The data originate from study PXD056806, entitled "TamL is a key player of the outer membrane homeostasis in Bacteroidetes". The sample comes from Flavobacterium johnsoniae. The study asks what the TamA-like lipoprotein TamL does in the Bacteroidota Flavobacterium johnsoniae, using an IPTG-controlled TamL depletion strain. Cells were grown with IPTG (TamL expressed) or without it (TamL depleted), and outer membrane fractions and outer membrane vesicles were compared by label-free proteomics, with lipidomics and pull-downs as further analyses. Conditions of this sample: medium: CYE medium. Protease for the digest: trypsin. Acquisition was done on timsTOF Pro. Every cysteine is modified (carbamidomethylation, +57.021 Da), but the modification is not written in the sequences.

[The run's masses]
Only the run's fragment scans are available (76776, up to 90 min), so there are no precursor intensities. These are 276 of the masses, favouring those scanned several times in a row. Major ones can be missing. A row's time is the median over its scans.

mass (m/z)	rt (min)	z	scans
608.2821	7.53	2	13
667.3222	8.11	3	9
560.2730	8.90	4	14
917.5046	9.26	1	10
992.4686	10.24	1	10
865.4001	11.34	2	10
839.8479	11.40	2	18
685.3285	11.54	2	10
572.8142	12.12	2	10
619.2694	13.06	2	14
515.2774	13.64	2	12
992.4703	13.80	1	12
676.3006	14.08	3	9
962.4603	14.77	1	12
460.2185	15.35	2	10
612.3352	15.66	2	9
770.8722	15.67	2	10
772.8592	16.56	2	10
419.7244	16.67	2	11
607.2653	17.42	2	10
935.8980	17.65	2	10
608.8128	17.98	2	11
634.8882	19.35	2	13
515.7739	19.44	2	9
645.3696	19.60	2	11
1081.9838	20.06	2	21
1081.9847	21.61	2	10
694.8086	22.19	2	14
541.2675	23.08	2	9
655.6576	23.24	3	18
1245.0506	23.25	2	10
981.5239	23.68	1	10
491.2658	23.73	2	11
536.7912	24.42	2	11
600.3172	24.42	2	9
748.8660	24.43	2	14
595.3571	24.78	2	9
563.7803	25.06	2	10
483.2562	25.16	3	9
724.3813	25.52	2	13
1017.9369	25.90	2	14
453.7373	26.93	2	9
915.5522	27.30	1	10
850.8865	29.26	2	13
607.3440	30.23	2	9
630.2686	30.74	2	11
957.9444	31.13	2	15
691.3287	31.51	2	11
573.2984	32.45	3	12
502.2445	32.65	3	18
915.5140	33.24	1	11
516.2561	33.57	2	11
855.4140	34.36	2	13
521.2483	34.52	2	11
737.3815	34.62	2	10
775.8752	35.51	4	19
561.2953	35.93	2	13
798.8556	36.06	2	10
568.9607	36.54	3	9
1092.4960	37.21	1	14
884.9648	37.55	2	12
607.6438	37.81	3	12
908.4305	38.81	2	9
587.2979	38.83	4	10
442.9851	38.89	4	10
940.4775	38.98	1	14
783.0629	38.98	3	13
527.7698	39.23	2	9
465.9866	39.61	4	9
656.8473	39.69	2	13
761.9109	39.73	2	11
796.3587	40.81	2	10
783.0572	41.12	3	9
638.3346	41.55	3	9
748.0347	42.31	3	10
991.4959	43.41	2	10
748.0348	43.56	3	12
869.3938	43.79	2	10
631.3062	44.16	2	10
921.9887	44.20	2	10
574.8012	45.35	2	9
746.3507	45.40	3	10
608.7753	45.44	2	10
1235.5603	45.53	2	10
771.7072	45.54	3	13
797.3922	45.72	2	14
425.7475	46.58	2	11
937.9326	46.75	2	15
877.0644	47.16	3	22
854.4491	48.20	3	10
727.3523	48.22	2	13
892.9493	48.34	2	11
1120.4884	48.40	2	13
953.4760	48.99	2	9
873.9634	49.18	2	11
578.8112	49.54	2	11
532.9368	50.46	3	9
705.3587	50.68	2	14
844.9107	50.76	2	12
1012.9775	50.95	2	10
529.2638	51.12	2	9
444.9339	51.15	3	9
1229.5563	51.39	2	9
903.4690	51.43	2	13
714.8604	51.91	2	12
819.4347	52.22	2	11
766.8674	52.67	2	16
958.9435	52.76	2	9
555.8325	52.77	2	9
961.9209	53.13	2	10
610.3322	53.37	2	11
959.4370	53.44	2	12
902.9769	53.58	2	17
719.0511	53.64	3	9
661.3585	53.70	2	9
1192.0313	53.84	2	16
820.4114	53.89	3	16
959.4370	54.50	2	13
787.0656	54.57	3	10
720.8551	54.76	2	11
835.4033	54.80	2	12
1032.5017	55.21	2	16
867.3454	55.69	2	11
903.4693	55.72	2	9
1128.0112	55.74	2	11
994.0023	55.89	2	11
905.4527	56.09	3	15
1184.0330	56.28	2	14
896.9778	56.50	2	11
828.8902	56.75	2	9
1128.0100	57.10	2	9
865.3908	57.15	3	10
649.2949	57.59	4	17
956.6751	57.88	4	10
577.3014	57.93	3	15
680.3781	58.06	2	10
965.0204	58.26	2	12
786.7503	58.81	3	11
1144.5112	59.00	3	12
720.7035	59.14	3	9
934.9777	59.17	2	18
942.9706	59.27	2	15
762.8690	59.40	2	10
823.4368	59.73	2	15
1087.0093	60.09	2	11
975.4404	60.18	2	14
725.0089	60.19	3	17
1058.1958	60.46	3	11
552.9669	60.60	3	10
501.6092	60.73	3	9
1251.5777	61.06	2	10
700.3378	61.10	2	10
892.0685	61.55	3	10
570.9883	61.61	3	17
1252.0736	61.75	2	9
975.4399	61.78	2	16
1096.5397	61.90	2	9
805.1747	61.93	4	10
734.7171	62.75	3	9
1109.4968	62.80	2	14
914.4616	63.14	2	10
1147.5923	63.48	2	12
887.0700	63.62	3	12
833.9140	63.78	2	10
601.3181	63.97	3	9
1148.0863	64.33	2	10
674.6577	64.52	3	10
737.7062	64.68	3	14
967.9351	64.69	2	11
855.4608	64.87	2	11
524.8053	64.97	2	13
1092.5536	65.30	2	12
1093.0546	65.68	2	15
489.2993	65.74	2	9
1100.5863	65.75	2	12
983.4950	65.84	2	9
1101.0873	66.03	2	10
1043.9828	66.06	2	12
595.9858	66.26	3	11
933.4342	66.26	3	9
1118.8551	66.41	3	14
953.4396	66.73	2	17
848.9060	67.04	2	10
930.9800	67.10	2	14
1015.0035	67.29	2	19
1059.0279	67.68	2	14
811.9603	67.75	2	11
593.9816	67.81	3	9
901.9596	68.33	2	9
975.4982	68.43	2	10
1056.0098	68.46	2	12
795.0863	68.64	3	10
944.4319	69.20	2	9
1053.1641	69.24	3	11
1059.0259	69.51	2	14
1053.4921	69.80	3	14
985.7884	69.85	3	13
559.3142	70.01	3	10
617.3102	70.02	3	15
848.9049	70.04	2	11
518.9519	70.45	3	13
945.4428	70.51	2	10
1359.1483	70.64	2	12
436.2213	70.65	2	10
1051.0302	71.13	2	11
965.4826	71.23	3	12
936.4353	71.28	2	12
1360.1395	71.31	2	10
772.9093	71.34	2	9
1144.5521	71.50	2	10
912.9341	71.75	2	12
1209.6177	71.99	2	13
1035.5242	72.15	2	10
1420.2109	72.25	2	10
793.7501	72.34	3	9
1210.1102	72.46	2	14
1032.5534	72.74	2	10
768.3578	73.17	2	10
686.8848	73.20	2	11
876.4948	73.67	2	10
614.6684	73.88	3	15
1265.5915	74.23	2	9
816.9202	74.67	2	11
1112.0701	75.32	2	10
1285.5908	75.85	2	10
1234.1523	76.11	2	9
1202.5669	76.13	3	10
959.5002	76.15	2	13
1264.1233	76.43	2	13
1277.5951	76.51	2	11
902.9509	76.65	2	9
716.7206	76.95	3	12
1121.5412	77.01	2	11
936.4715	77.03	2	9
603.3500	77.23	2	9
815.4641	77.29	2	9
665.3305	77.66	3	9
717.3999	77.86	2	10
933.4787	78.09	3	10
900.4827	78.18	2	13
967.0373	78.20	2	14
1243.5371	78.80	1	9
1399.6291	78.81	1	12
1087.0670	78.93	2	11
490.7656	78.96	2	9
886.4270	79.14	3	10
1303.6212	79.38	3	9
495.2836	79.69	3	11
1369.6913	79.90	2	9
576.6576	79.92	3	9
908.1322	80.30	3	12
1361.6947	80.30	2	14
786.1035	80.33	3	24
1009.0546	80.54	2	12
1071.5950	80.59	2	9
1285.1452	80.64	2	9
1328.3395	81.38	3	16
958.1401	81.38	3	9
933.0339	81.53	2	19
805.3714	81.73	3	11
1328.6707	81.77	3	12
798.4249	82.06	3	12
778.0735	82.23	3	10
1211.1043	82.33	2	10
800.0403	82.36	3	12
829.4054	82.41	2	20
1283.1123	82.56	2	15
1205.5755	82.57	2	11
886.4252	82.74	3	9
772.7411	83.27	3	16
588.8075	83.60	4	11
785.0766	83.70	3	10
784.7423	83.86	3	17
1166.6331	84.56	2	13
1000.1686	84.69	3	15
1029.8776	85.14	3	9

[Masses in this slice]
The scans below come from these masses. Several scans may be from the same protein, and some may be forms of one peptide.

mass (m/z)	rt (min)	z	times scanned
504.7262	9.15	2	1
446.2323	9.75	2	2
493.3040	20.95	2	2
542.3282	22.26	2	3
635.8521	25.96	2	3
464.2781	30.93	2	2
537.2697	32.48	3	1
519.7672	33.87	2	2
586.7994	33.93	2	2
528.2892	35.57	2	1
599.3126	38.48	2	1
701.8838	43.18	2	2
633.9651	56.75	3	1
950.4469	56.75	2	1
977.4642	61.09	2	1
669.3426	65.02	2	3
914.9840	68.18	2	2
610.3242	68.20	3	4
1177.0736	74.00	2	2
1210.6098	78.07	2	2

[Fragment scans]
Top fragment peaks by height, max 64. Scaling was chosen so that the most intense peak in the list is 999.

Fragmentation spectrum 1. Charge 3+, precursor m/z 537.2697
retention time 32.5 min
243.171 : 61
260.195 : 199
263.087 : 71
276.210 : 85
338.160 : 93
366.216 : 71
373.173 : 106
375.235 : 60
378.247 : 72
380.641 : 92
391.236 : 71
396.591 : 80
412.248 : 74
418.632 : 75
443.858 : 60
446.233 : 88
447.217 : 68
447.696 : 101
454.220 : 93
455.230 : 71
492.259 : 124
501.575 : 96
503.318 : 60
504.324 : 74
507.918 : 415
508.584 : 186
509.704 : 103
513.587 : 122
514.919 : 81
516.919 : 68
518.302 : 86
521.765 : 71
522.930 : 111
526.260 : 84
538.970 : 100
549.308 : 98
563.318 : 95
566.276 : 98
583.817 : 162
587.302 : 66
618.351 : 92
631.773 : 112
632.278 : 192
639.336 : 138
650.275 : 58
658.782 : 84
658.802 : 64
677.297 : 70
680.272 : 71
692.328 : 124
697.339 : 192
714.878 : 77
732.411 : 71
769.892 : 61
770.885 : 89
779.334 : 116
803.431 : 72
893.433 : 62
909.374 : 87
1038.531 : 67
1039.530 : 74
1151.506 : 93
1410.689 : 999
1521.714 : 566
Explained peaks: 243.17 is y2-NH3; 260.20 is y2; 366.22 is y6^2; 373.17 is int(DEK); 446.23 is y7^2; 503.32 is y4; 513.59 is y12^3; 583.82 is y9^2; 618.35 is y5; 639.34 is y10-H2O^2; 697.34 is y11-NH3^2; 769.89 is y12^2; 1038.53 is y8; 1039.53 is y8 13C; 1410.69 is y11; 1521.71 is y12-NH3
Putative peptide: AQDEKFCIDKDLK (high)
Protein: Efflux transporter, RND family, MFP subunit (Fjoh_4294, A5FBX5)

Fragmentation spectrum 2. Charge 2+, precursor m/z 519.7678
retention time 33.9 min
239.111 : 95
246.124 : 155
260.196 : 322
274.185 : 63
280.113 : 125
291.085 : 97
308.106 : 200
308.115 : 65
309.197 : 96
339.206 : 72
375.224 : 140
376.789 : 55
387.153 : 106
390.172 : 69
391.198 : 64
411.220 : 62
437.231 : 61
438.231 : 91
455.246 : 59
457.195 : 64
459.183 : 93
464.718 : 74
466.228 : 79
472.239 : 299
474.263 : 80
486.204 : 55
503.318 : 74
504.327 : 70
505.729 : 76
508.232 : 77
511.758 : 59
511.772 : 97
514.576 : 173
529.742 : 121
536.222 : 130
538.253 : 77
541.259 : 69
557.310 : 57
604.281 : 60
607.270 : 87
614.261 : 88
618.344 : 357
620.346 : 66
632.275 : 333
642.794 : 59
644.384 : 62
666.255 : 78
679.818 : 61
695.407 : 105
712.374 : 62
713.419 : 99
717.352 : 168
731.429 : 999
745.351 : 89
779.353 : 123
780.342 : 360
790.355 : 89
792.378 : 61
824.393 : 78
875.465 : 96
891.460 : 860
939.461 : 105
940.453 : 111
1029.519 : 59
Compared with scan 1, this peptide measures about 571.27 Da lighter. Shared peaks include that scan's y2, y4 and y5.
Explained peaks: 260.20 is y2; 280.11 is a2; 308.11 is b2; 375.22 is y3; 390.17 is b6^2; 437.23 is y7-H2O^2; 472.24 is int(IDKD); 503.32 is y4; 536.22 is b4; 618.34 is y5; 713.42 is y6-H2O; 731.43 is y6; 891.46 is y7
Putative peptide: FCIDKDLK (high)
Protein: Efflux transporter, RND family, MFP subunit (Fjoh_4294, A5FBX5)

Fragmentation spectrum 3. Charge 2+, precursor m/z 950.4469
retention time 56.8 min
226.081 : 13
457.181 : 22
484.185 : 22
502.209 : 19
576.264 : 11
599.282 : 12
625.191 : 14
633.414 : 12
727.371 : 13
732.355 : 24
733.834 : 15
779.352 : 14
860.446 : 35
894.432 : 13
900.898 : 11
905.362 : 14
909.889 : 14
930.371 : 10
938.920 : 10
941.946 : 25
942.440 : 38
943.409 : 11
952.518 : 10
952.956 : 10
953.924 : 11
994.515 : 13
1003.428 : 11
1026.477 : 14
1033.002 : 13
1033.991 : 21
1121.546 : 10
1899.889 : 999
Explained peaks: 484.19 is b4-H2O; 502.21 is b4; 576.26 is y5; 732.36 is y7; 860.45 is y8; 941.95 is precursor-NH3^2; 942.44 is precursor-NH3^2 13C; 1899.89 is precursor
Putative peptide: NNSWLYFDKGVNEGEK (fairly high)
Protein: Efflux transporter, RND family, MFP subunit (Fjoh_4294, A5FBX5)

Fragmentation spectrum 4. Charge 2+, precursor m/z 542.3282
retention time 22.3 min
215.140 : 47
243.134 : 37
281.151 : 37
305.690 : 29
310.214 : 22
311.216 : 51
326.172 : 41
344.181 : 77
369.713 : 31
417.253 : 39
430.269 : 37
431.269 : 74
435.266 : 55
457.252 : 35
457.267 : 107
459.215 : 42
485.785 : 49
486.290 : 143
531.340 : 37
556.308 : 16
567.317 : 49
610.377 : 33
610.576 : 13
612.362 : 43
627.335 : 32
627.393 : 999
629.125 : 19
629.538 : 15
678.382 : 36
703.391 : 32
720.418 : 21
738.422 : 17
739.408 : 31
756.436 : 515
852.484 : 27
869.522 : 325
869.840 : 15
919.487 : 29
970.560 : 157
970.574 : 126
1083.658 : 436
Explained peaks: 215.14 is b2; 243.13 is int(IE); 305.69 is y5-NH3^2; 310.21 is b3-H2O; 326.17 is int(EPV); 344.18 is int(TIE); 369.71 is y6-H2O^2; 431.27 is y3; 435.27 is y7^2; 457.27 is b4; 485.79 is y8^2; 610.38 is y5-NH3; 627.39 is y5; 738.42 is y6-H2O; 739.41 is y6-NH3; 756.44 is y6; 852.48 is y7-NH3; 869.52 is y7; 970.57 is y8; 1083.66 is precursor
Putative peptide: ITIEPVQKR (high)
Protein: Efflux transporter, RND family, MFP subunit (Fjoh_4294, A5FBX5)

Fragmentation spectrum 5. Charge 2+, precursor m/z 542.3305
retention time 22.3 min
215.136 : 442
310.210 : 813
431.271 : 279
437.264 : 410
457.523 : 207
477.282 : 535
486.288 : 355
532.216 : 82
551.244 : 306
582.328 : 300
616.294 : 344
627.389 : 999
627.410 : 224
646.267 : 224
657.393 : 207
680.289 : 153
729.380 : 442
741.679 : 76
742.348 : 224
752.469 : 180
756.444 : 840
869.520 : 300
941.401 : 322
The same precursor as scan 4 and at about the same time. The peaks in common include that scan's b2, y3, y5, y6 and y7.
Explained peaks: 215.14 is b2; 310.21 is b3-H2O; 431.27 is y3; 477.28 is y8-NH3^2; 627.39 is y5; 756.44 is y6; 869.52 is y7
Putative peptide: ITIEPVQKR (high)
Protein: Efflux transporter, RND family, MFP subunit (Fjoh_4294, A5FBX5)

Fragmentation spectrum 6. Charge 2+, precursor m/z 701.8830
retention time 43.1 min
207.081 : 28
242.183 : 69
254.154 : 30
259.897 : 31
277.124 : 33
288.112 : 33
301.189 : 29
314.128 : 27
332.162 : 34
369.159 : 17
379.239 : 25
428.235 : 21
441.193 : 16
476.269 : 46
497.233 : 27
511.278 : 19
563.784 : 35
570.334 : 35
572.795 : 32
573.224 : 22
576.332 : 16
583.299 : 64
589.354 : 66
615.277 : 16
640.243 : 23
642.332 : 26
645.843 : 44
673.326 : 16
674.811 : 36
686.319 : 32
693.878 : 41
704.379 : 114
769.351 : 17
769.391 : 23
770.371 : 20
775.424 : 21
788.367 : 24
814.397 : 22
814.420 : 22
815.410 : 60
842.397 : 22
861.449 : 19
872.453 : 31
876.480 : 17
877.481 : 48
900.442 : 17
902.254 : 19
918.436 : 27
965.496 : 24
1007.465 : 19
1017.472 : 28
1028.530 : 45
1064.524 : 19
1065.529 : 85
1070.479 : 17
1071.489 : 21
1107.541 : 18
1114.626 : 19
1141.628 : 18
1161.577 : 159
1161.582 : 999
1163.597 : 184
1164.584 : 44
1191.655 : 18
Explained peaks: 242.18 is b2; 379.24 is b4-NH3; 476.27 is y4; 589.35 is y5; 704.38 is y6; 775.42 is y7; 814.42 is b8; 876.48 is y8; 1028.53 is b10; 1064.52 is y10; 1141.63 is b11; 1161.58 is y11
Putative peptide: LKPGMTADITIDK (high)
Protein: Efflux transporter, RND family, MFP subunit (Fjoh_4294, A5FBX5)

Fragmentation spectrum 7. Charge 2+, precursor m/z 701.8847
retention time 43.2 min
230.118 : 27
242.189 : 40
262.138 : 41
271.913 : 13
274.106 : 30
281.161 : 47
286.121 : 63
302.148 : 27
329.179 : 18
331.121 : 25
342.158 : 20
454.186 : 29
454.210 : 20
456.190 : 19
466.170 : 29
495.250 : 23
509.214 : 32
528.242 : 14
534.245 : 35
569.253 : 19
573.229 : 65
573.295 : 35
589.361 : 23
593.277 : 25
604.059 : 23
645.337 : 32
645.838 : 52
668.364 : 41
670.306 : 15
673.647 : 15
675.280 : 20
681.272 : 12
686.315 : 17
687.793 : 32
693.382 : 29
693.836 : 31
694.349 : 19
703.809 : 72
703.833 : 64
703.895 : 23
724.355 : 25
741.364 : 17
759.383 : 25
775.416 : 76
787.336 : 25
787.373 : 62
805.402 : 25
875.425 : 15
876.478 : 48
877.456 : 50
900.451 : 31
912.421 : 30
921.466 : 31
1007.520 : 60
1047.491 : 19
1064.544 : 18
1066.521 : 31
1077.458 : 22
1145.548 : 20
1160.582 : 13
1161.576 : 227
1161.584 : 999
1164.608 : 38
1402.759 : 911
Same precursor as scan 6 and at about the same time. Recurring here: scan 6's b2, y5, y7, y8, y10 and y11.
Explained peaks: 242.19 is b2; 262.14 is y2; 495.25 is y9-H2O^2; 589.36 is y5; 645.34 is y12^2; 693.38 is precursor-NH3^2; 775.42 is y7; 876.48 is y8; 1007.52 is y9; 1047.49 is y10-NH3; 1064.54 is y10; 1161.58 is y11
Putative peptide: LKPGMTADITIDK (high)
Protein: Efflux transporter, RND family, MFP subunit (Fjoh_4294, A5FBX5)

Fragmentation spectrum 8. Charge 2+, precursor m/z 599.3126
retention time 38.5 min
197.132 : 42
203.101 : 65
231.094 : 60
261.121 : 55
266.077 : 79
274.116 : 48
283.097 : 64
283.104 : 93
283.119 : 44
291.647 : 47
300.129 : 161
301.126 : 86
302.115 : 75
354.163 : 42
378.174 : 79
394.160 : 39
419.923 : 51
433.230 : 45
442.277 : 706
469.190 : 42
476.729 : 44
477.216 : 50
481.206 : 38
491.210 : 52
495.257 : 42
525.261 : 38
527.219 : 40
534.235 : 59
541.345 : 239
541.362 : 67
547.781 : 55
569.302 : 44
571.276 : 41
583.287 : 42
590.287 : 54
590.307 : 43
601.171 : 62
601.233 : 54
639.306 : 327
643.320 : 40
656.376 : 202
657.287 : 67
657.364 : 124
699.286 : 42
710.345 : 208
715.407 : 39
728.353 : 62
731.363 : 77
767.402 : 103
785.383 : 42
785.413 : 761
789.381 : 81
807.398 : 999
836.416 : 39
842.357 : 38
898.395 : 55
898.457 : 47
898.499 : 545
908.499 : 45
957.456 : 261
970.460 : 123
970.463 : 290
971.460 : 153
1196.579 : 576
Explained peaks: 283.10 is b3-NH3; 300.13 is b3; 442.28 is y4; 541.35 is y5; 590.31 is precursor-H2O^2; 656.38 is y6; 657.29 is b6; 767.40 is y7-H2O; 785.41 is y7; 898.50 is y8
Putative peptide: NGQIEDVPIGR (high)
Protein: Hypothetical lipoprotein (Fjoh_2958, A5FFP7)

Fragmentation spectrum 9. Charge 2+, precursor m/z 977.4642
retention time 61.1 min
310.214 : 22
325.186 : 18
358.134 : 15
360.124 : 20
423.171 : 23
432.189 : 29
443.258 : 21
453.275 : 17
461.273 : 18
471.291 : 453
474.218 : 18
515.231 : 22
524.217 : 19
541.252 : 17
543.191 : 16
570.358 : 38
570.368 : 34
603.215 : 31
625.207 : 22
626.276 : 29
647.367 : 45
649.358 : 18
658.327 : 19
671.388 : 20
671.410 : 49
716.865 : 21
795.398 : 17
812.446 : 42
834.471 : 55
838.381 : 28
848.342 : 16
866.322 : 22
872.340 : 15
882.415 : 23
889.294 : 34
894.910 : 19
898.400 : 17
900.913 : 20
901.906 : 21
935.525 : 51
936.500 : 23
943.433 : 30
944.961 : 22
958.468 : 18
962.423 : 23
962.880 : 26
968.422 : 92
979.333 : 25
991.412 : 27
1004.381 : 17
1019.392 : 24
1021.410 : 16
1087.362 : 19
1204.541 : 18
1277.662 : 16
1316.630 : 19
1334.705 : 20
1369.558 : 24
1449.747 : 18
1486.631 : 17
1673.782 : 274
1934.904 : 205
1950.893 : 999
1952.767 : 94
Explained peaks: 325.19 is int(PNI); 358.13 is int(DGAN); 360.12 is b3-H2O; 471.29 is y4; 570.36 is y5; 603.22 is b6-NH3; 671.41 is y6; 834.47 is y7; 889.29 is b9-NH3; 894.91 is y17-H2O^2; 935.53 is y8; 991.41 is a10; 1019.39 is b10; 1277.66 is y11; 1334.71 is y12; 1673.78 is y16-H2O
Putative peptide: FDDGANGNDITYTVPNIK (fairly high)
Protein: Hypothetical lipoprotein (Fjoh_2958, A5FFP7)

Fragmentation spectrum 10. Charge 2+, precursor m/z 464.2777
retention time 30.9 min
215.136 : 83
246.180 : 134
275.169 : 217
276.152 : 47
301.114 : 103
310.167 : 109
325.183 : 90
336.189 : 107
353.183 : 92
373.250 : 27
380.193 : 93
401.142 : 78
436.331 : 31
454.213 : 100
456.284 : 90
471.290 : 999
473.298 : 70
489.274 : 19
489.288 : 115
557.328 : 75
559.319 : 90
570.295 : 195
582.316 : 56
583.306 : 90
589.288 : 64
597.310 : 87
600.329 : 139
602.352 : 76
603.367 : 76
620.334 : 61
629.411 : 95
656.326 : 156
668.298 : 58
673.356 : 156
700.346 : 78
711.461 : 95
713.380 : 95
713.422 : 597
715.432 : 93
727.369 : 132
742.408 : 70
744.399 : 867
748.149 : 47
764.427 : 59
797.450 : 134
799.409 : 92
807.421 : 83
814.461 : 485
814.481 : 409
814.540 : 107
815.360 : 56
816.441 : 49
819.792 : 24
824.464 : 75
Against scan 4, the neutral mass is about 156.10 Da lighter. The peaks in common include that scan's b2. Moved by the same mass: that scan's y3 to 275.17 (y2 here), y5 to 471.29 (y4 here), y6 to 600.33 (y5 here), y7 to 713.42 (y6 here), y8 to 814.46 (y7 here).
Explained peaks: 215.14 is b2; 275.17 is y2; 325.18 is int(PVQ); 471.29 is y4; 582.32 is y5-H2O; 583.31 is y5-NH3; 600.33 is y5; 713.42 is y6; 814.46 is y7
Putative peptide: ITIEPVQK (high)
Protein: Efflux transporter, RND family, MFP subunit (Fjoh_4294, A5FBX5)

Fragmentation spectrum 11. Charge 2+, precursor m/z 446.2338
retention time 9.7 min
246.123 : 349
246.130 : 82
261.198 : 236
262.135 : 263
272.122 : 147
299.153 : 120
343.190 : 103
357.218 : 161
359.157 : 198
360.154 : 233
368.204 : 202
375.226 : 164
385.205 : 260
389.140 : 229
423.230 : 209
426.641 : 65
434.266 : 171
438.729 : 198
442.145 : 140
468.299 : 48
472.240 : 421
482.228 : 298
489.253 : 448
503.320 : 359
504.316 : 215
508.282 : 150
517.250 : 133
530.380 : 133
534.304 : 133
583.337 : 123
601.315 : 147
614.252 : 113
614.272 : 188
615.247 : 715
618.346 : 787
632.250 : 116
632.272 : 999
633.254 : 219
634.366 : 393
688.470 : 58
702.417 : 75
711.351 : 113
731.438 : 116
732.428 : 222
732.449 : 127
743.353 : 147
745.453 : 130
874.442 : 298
Against scan 2, this peptide measures about 147.07 Da lighter. Shared peaks include that scan's y3, y4, y5 and y6.
Explained peaks: 246.13 is a2; 357.22 is y3-H2O; 359.16 is int(DKD); 375.23 is y3; 472.24 is int(IDKD); 489.25 is a4; 503.32 is y4; 517.25 is b4; 601.32 is y5-NH3; 614.25 is b5-H2O; 615.25 is b5-NH3; 618.35 is y5; 632.27 is b5; 731.44 is y6
Putative peptide: CIDKDLK (high)
Protein: Efflux transporter, RND family, MFP subunit (Fjoh_4294, A5FBX5)

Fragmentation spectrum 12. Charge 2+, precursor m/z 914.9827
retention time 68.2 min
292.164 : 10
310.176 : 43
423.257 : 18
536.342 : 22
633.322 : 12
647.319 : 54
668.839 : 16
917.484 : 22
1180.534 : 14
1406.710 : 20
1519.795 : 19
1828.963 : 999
Explained peaks: 292.16 is y2-H2O; 310.18 is y2; 423.26 is y3; 536.34 is y4; 647.32 is b11^2; 1180.53 is b10; 1406.71 is b12; 1519.80 is b13; 1828.96 is precursor
Putative peptide: AAIFDNNRDYILIYK (fairly high)
Protein: Efflux transporter, RND family, MFP subunit (Fjoh_4294, A5FBX5)

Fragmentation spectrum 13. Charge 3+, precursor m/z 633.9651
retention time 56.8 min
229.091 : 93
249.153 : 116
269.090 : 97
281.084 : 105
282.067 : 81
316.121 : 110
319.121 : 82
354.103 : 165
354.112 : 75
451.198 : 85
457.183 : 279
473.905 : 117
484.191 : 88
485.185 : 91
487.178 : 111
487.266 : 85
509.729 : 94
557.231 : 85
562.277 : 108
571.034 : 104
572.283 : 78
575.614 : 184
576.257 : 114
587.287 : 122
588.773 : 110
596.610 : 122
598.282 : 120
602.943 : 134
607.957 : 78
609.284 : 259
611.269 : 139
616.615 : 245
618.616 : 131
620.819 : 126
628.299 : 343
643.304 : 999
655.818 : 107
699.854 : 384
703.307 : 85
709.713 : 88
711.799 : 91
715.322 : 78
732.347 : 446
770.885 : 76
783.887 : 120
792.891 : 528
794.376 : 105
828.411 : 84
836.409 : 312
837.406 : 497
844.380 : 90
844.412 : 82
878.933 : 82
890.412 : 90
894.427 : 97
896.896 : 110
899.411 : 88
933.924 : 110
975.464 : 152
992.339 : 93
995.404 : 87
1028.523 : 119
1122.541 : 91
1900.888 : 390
Explained peaks: 229.09 is b2; 316.12 is b3; 484.19 is b4-H2O; 485.19 is b4-NH3; 576.26 is y5; 628.30 is precursor-NH3^3; 643.30 is y11^2; 699.85 is y12^2; 715.32 is y7-NH3; 732.35 is y7; 783.89 is y13-H2O^2; 792.89 is y13^2; 836.41 is y14^2; 975.46 is y9; 1122.54 is y10
Putative peptide: NNSWLYFDKGVNEGEK (high)
Protein: Efflux transporter, RND family, MFP subunit (Fjoh_4294, A5FBX5)

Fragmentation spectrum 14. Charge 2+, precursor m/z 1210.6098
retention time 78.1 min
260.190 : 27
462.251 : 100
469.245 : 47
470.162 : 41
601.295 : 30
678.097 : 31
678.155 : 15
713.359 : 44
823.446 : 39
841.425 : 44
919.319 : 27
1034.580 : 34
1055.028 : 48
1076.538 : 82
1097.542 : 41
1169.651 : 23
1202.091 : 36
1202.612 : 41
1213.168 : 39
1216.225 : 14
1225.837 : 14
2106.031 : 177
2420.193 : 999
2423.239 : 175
Explained peaks: 260.19 is y2; 462.25 is y4; 469.25 is b5; 823.45 is y7; 841.43 is b8; 1202.09 is precursor-NH3^2; 2106.03 is y19; 2420.19 is precursor
Putative peptide: NISPGMQITNESDPLFTISDLK (low)
Protein: Efflux transporter, RND family, MFP subunit (Fjoh_4294, A5FBX5), if the peptide is right

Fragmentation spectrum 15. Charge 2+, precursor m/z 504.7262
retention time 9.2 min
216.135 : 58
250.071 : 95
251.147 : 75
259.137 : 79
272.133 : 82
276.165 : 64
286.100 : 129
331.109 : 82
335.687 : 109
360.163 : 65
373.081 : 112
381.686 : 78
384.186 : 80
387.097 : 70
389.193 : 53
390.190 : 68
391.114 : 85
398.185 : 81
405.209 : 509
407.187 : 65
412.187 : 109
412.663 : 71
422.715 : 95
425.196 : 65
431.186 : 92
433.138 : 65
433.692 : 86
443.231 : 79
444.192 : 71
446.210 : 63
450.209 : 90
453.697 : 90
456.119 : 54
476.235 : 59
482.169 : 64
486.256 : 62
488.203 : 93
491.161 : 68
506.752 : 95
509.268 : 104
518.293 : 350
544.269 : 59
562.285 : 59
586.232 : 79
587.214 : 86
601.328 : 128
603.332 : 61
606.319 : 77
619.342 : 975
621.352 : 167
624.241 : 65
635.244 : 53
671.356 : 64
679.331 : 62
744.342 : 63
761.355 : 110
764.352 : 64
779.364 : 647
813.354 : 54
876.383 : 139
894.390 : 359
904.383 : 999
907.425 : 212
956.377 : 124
Explained peaks: 259.14 is y2-NH3; 276.17 is y2; 373.08 is b3-NH3; 390.19 is y6^2; 405.21 is y3; 491.16 is b4; 518.29 is y4; 586.23 is b5-H2O; 587.21 is b5-NH3; 601.33 is y5-H2O; 619.34 is y5; 761.36 is y6-H2O; 779.36 is y6; 876.38 is y7-H2O; 894.39 is y7
Putative peptide: NDCTIETR (high)
Protein: Efflux transporter, RND family, MFP subunit (Fjoh_4294, A5FBX5)

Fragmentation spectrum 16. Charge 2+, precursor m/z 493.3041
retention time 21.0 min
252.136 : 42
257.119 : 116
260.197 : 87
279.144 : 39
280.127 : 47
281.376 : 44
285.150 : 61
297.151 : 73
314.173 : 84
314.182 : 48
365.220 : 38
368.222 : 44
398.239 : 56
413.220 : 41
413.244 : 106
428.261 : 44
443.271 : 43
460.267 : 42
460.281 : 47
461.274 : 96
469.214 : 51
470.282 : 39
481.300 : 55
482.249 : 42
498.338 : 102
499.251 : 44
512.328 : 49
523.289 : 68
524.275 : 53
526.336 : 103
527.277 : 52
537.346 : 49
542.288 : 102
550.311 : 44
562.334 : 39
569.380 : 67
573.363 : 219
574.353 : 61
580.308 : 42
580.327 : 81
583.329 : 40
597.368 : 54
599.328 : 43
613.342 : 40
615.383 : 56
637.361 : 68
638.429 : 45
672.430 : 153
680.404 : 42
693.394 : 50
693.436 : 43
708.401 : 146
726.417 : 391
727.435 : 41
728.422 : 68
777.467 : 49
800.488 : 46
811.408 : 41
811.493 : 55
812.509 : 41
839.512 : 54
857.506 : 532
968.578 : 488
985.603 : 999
Explained peaks: 260.20 is y2; 297.15 is b3-NH3; 314.17 is int(LAE); 314.18 is b3; 398.24 is int(GQVL); 413.24 is b4; 460.28 is y4; 498.34 is a5; 526.34 is b5; 569.38 is a6; 573.36 is y5; 597.37 is b6; 672.43 is y6; 708.40 is b7-H2O; 726.42 is b7; 800.49 is y7; 839.51 is b8; 857.51 is y8; 985.60 is precursor
Putative peptide: KGQVLAEIK (high)
Protein: Efflux transporter, RND family, MFP subunit (Fjoh_4294, A5FBX5)

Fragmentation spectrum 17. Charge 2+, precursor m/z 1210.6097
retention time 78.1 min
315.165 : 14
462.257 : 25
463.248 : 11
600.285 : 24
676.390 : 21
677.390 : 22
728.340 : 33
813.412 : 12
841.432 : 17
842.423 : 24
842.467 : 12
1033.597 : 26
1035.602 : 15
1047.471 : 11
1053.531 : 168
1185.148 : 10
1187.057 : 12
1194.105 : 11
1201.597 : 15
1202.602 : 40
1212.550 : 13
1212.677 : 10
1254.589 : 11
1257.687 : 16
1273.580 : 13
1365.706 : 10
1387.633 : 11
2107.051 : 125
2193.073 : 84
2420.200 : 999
Explained peaks: 315.17 is b3; 462.26 is y4; 600.29 is b6; 676.39 is y6; 728.34 is b7; 841.43 is b8; 1033.60 is y9; 1053.53 is y19^2; 1201.60 is precursor-H2O^2; 1254.59 is b12-H2O; 1387.63 is b13; 2193.07 is y20; 2420.20 is precursor
Putative peptide: NISPGMQITNESDPLFTISDLK (fairly high)
Protein: Efflux transporter, RND family, MFP subunit (Fjoh_4294, A5FBX5)

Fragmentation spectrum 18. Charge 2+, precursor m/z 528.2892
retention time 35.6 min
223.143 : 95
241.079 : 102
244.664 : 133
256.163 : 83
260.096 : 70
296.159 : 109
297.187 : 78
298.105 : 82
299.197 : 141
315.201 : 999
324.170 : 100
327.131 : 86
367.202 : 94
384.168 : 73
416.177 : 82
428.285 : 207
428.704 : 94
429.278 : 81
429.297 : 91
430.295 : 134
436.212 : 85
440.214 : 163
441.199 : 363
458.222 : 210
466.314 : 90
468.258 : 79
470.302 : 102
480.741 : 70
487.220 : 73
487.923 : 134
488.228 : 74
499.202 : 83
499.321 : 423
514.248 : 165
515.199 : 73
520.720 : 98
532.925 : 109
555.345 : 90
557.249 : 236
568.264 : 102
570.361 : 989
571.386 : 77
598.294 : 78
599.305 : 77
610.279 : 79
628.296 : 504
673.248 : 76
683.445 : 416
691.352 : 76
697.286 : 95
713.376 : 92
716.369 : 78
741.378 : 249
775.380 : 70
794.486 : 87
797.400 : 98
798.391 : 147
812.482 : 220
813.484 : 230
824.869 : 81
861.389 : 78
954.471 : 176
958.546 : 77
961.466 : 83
Explained peaks: 256.16 is int(LAA); 315.20 is y3; 428.29 is y4; 499.32 is y5; 557.25 is b6; 570.36 is y6; 610.28 is b7-H2O; 628.30 is b7; 683.45 is y7; 713.38 is a8; 741.38 is b8; 794.49 is y8-H2O; 812.48 is y8; 813.48 is y8 13C
Putative peptide: GGEELAAIPAK (high)
Protein: Efflux transporter, RND family, MFP subunit (Fjoh_4294, A5FBX5)

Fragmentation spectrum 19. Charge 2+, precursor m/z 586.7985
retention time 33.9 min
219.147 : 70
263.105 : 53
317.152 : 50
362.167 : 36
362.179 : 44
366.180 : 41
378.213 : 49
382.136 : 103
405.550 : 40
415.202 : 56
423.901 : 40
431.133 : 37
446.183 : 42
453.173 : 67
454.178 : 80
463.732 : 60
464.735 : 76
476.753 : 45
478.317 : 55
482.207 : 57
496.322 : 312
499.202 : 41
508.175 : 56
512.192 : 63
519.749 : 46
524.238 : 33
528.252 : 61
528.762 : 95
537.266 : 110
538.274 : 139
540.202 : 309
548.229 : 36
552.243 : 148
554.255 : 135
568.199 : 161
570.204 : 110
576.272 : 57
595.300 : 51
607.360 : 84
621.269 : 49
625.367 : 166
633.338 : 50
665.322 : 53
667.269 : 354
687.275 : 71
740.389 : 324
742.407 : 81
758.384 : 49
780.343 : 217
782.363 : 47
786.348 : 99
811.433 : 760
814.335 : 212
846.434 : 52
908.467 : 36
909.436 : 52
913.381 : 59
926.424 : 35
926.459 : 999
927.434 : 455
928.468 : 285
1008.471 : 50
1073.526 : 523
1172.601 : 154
Explained peaks: 219.15 is a2; 362.17 is b3; 382.14 is int(DEH); 415.20 is b4-H2O; 453.17 is int(ADEH); 463.73 is y8^2; 496.32 is y4; 528.25 is y9-H2O^2; 537.27 is y9^2; 548.23 is b5; 607.36 is y5-H2O; 625.37 is y5; 740.39 is y6; 811.43 is y7; 814.34 is b7; 909.44 is y8-NH3; 926.46 is y8; 1008.47 is b9-H2O; 1073.53 is y9
Putative peptide: VFDADEHVLK (high)
Protein: Efflux transporter, RND family, MFP subunit (Fjoh_4294, A5FBX5)

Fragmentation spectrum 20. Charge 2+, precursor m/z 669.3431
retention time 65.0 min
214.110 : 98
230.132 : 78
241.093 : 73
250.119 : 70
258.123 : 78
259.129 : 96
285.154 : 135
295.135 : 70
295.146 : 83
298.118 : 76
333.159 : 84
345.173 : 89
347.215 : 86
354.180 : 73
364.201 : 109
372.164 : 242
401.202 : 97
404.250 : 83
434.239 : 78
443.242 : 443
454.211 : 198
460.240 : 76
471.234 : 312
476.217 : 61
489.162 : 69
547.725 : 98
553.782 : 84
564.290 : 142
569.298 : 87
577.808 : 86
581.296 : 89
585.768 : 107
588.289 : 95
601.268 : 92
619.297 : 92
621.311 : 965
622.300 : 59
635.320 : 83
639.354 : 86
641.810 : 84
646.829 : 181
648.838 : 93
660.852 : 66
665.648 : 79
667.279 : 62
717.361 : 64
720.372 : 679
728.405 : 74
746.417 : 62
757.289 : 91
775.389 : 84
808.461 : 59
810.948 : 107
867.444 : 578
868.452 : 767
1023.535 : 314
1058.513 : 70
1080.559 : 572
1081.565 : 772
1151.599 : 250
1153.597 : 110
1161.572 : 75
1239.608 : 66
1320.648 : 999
Explained peaks: 230.13 is a2; 258.12 is b2; 285.15 is int(VGQ); 372.16 is b4; 443.24 is a5; 471.23 is b5; 564.29 is y4; 621.31 is y5; 717.36 is b7; 720.37 is y6; 867.44 is y7; 1023.54 is y9; 1080.56 is y10; 1081.57 is y10 13C; 1151.60 is y11
Putative peptide: WAGGVFVGQNFR (high)
Protein: Hypothetical lipoprotein (Fjoh_2958, A5FFP7)

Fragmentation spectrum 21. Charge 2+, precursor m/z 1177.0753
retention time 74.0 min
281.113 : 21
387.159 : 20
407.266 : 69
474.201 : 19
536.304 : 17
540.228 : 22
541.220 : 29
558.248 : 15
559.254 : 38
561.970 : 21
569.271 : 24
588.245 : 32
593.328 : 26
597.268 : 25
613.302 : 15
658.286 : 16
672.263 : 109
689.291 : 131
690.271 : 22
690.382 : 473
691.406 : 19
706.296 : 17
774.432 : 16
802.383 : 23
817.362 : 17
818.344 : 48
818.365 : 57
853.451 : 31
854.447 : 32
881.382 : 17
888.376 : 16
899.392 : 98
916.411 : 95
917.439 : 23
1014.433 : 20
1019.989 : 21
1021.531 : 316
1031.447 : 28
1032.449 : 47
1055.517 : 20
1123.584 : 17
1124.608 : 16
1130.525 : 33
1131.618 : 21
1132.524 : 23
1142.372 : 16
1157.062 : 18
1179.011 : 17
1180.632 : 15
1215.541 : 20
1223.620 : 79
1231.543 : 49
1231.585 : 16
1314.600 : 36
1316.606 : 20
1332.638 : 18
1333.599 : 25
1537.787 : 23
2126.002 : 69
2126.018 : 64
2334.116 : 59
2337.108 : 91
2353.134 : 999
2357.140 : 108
Explained peaks: 407.27 is y3; 474.20 is int(MQVD); 536.30 is y4; 541.22 is b5-NH3; 558.25 is b5; 593.33 is y5; 672.26 is b6-NH3; 689.29 is b6; 690.38 is y6; 817.36 is b7; 853.45 is y7; 854.45 is y7 13C; 899.39 is b8-NH3; 916.41 is b8; 1014.43 is b9-NH3; 1019.99 is y18^2; 1021.53 is y9; 1031.45 is b9; 1130.53 is b10; 1223.62 is y11; 1231.54 is b11; 1314.60 is b12-H2O; 2126.02 is y19; 2353.13 is precursor
Putative peptide: NISENMQVDVTTPAYPGEIFK (high)
Protein: Efflux transporter, RND family, MFP subunit (Fjoh_4294, A5FBX5)

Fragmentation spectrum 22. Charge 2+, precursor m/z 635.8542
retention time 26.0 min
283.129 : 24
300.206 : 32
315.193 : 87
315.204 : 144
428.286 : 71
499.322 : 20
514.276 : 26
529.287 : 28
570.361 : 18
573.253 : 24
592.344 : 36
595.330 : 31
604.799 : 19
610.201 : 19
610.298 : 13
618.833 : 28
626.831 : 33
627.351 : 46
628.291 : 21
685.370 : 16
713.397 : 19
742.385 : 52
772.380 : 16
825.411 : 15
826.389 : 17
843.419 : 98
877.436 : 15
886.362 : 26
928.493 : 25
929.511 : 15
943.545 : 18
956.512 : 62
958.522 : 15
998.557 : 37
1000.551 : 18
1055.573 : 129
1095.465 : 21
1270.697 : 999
Compared with scan 18, this peptide measures about 215.13 Da heavier. Shared peaks include scan 18's y3, y4, y5 and y6. Shifted by that mass: that scan's b6 to 772.38 (b8 here), b7 to 843.42 (b9 here), b8 to 956.51 (b10 here).
Explained peaks: 315.20 is y3; 428.29 is y4; 499.32 is y5; 570.36 is y6; 592.34 is y12^2; 627.35 is precursor-NH3^2; 772.38 is b8; 825.41 is b9-H2O; 826.39 is b9-NH3; 843.42 is b9; 956.51 is b10; 998.56 is y10; 1055.57 is y11; 1270.70 is precursor
Putative peptide: SKGGEELAAIPAK (high)
Protein: Efflux transporter, RND family, MFP subunit (Fjoh_4294, A5FBX5)

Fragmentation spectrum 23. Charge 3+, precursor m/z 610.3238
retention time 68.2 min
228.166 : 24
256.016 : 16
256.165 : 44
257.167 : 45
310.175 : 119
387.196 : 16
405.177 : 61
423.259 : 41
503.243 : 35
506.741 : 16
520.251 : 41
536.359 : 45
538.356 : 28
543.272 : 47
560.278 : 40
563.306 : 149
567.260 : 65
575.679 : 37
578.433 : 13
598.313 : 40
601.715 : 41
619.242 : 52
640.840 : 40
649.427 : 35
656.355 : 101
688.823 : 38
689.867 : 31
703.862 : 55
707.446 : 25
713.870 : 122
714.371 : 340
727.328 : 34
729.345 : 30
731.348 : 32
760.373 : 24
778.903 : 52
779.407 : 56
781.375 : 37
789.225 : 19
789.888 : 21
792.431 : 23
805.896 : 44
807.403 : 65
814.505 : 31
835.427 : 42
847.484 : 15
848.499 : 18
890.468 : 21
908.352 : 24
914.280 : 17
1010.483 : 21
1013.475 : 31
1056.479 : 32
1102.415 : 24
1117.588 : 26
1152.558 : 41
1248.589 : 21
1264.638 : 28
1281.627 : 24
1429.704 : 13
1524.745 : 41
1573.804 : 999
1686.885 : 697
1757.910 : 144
Explained peaks: 256.17 is b3; 310.18 is y2; 423.26 is y3; 649.43 is y5; 656.36 is y10^2; 703.86 is b12^2; 713.87 is y11^2; 835.43 is y13-NH3^2; 1573.80 is y12; 1686.89 is y13; 1757.91 is y14
Putative peptide: AAIFDNNRDYILIYK (high)
Protein: Efflux transporter, RND family, MFP subunit (Fjoh_4294, A5FBX5)

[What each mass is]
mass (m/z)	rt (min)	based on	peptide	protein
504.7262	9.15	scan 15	NDCTIETR	Efflux transporter, RND family, MFP subunit (A5FBX5)
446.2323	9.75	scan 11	CIDKDLK	Efflux transporter, RND family, MFP subunit (A5FBX5)
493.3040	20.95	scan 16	KGQVLAEIK	Efflux transporter, RND family, MFP subunit (A5FBX5)
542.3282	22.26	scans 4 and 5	ITIEPVQKR	Efflux transporter, RND family, MFP subunit (A5FBX5)
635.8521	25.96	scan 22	SKGGEELAAIPAK	Efflux transporter, RND family, MFP subunit (A5FBX5)
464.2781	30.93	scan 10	ITIEPVQK	Efflux transporter, RND family, MFP subunit (A5FBX5)
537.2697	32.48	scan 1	AQDEKFCIDKDLK	Efflux transporter, RND family, MFP subunit (A5FBX5)
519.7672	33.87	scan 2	FCIDKDLK	Efflux transporter, RND family, MFP subunit (A5FBX5)
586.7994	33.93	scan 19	VFDADEHVLK	Efflux transporter, RND family, MFP subunit (A5FBX5)
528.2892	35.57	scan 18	GGEELAAIPAK	Efflux transporter, RND family, MFP subunit (A5FBX5)
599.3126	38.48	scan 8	NGQIEDVPIGR	Hypothetical lipoprotein (A5FFP7)
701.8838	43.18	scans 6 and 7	LKPGMTADITIDK	Efflux transporter, RND family, MFP subunit (A5FBX5)
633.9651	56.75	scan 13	NNSWLYFDKGVNEGEK	Efflux transporter, RND family, MFP subunit (A5FBX5)
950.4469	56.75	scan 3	NNSWLYFDKGVNEGEK	Efflux transporter, RND family, MFP subunit (A5FBX5)
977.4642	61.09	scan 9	FDDGANGNDITYTVPNIK	Hypothetical lipoprotein (A5FFP7)
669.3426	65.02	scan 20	WAGGVFVGQNFR	Hypothetical lipoprotein (A5FFP7)
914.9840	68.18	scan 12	AAIFDNNRDYILIYK	Efflux transporter, RND family, MFP subunit (A5FBX5)
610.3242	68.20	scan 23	AAIFDNNRDYILIYK	Efflux transporter, RND family, MFP subunit (A5FBX5)
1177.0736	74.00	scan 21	NISENMQVDVTTPAYPGEIFK	Efflux transporter, RND family, MFP subunit (A5FBX5)
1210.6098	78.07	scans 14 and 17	NISPGMQITNESDPLFTISDLK	Efflux transporter, RND family, MFP subunit (A5FBX5)

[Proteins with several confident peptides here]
- Scans 1, 2, 3, 4, 5, 6, 7, 10, 11, 12, 13, 15, 16, 17, 18, 19, 21, 22 and 23: 15 peptides of Efflux transporter, RND family, MFP subunit (Fjoh_4294, A5FBX5). These scans cover residues 26-38, 41-49, 92-100, 189-210, 225-245, 254-263, 275-323 and 331-346 of its 361 residues. Scan 14 may belong here too.
- Scans 8, 9 and 20: 3 peptides of Hypothetical lipoprotein (Fjoh_2958, A5FFP7). These scans cover residues 222-239, 274-285 and 378-388 of its 609 residues.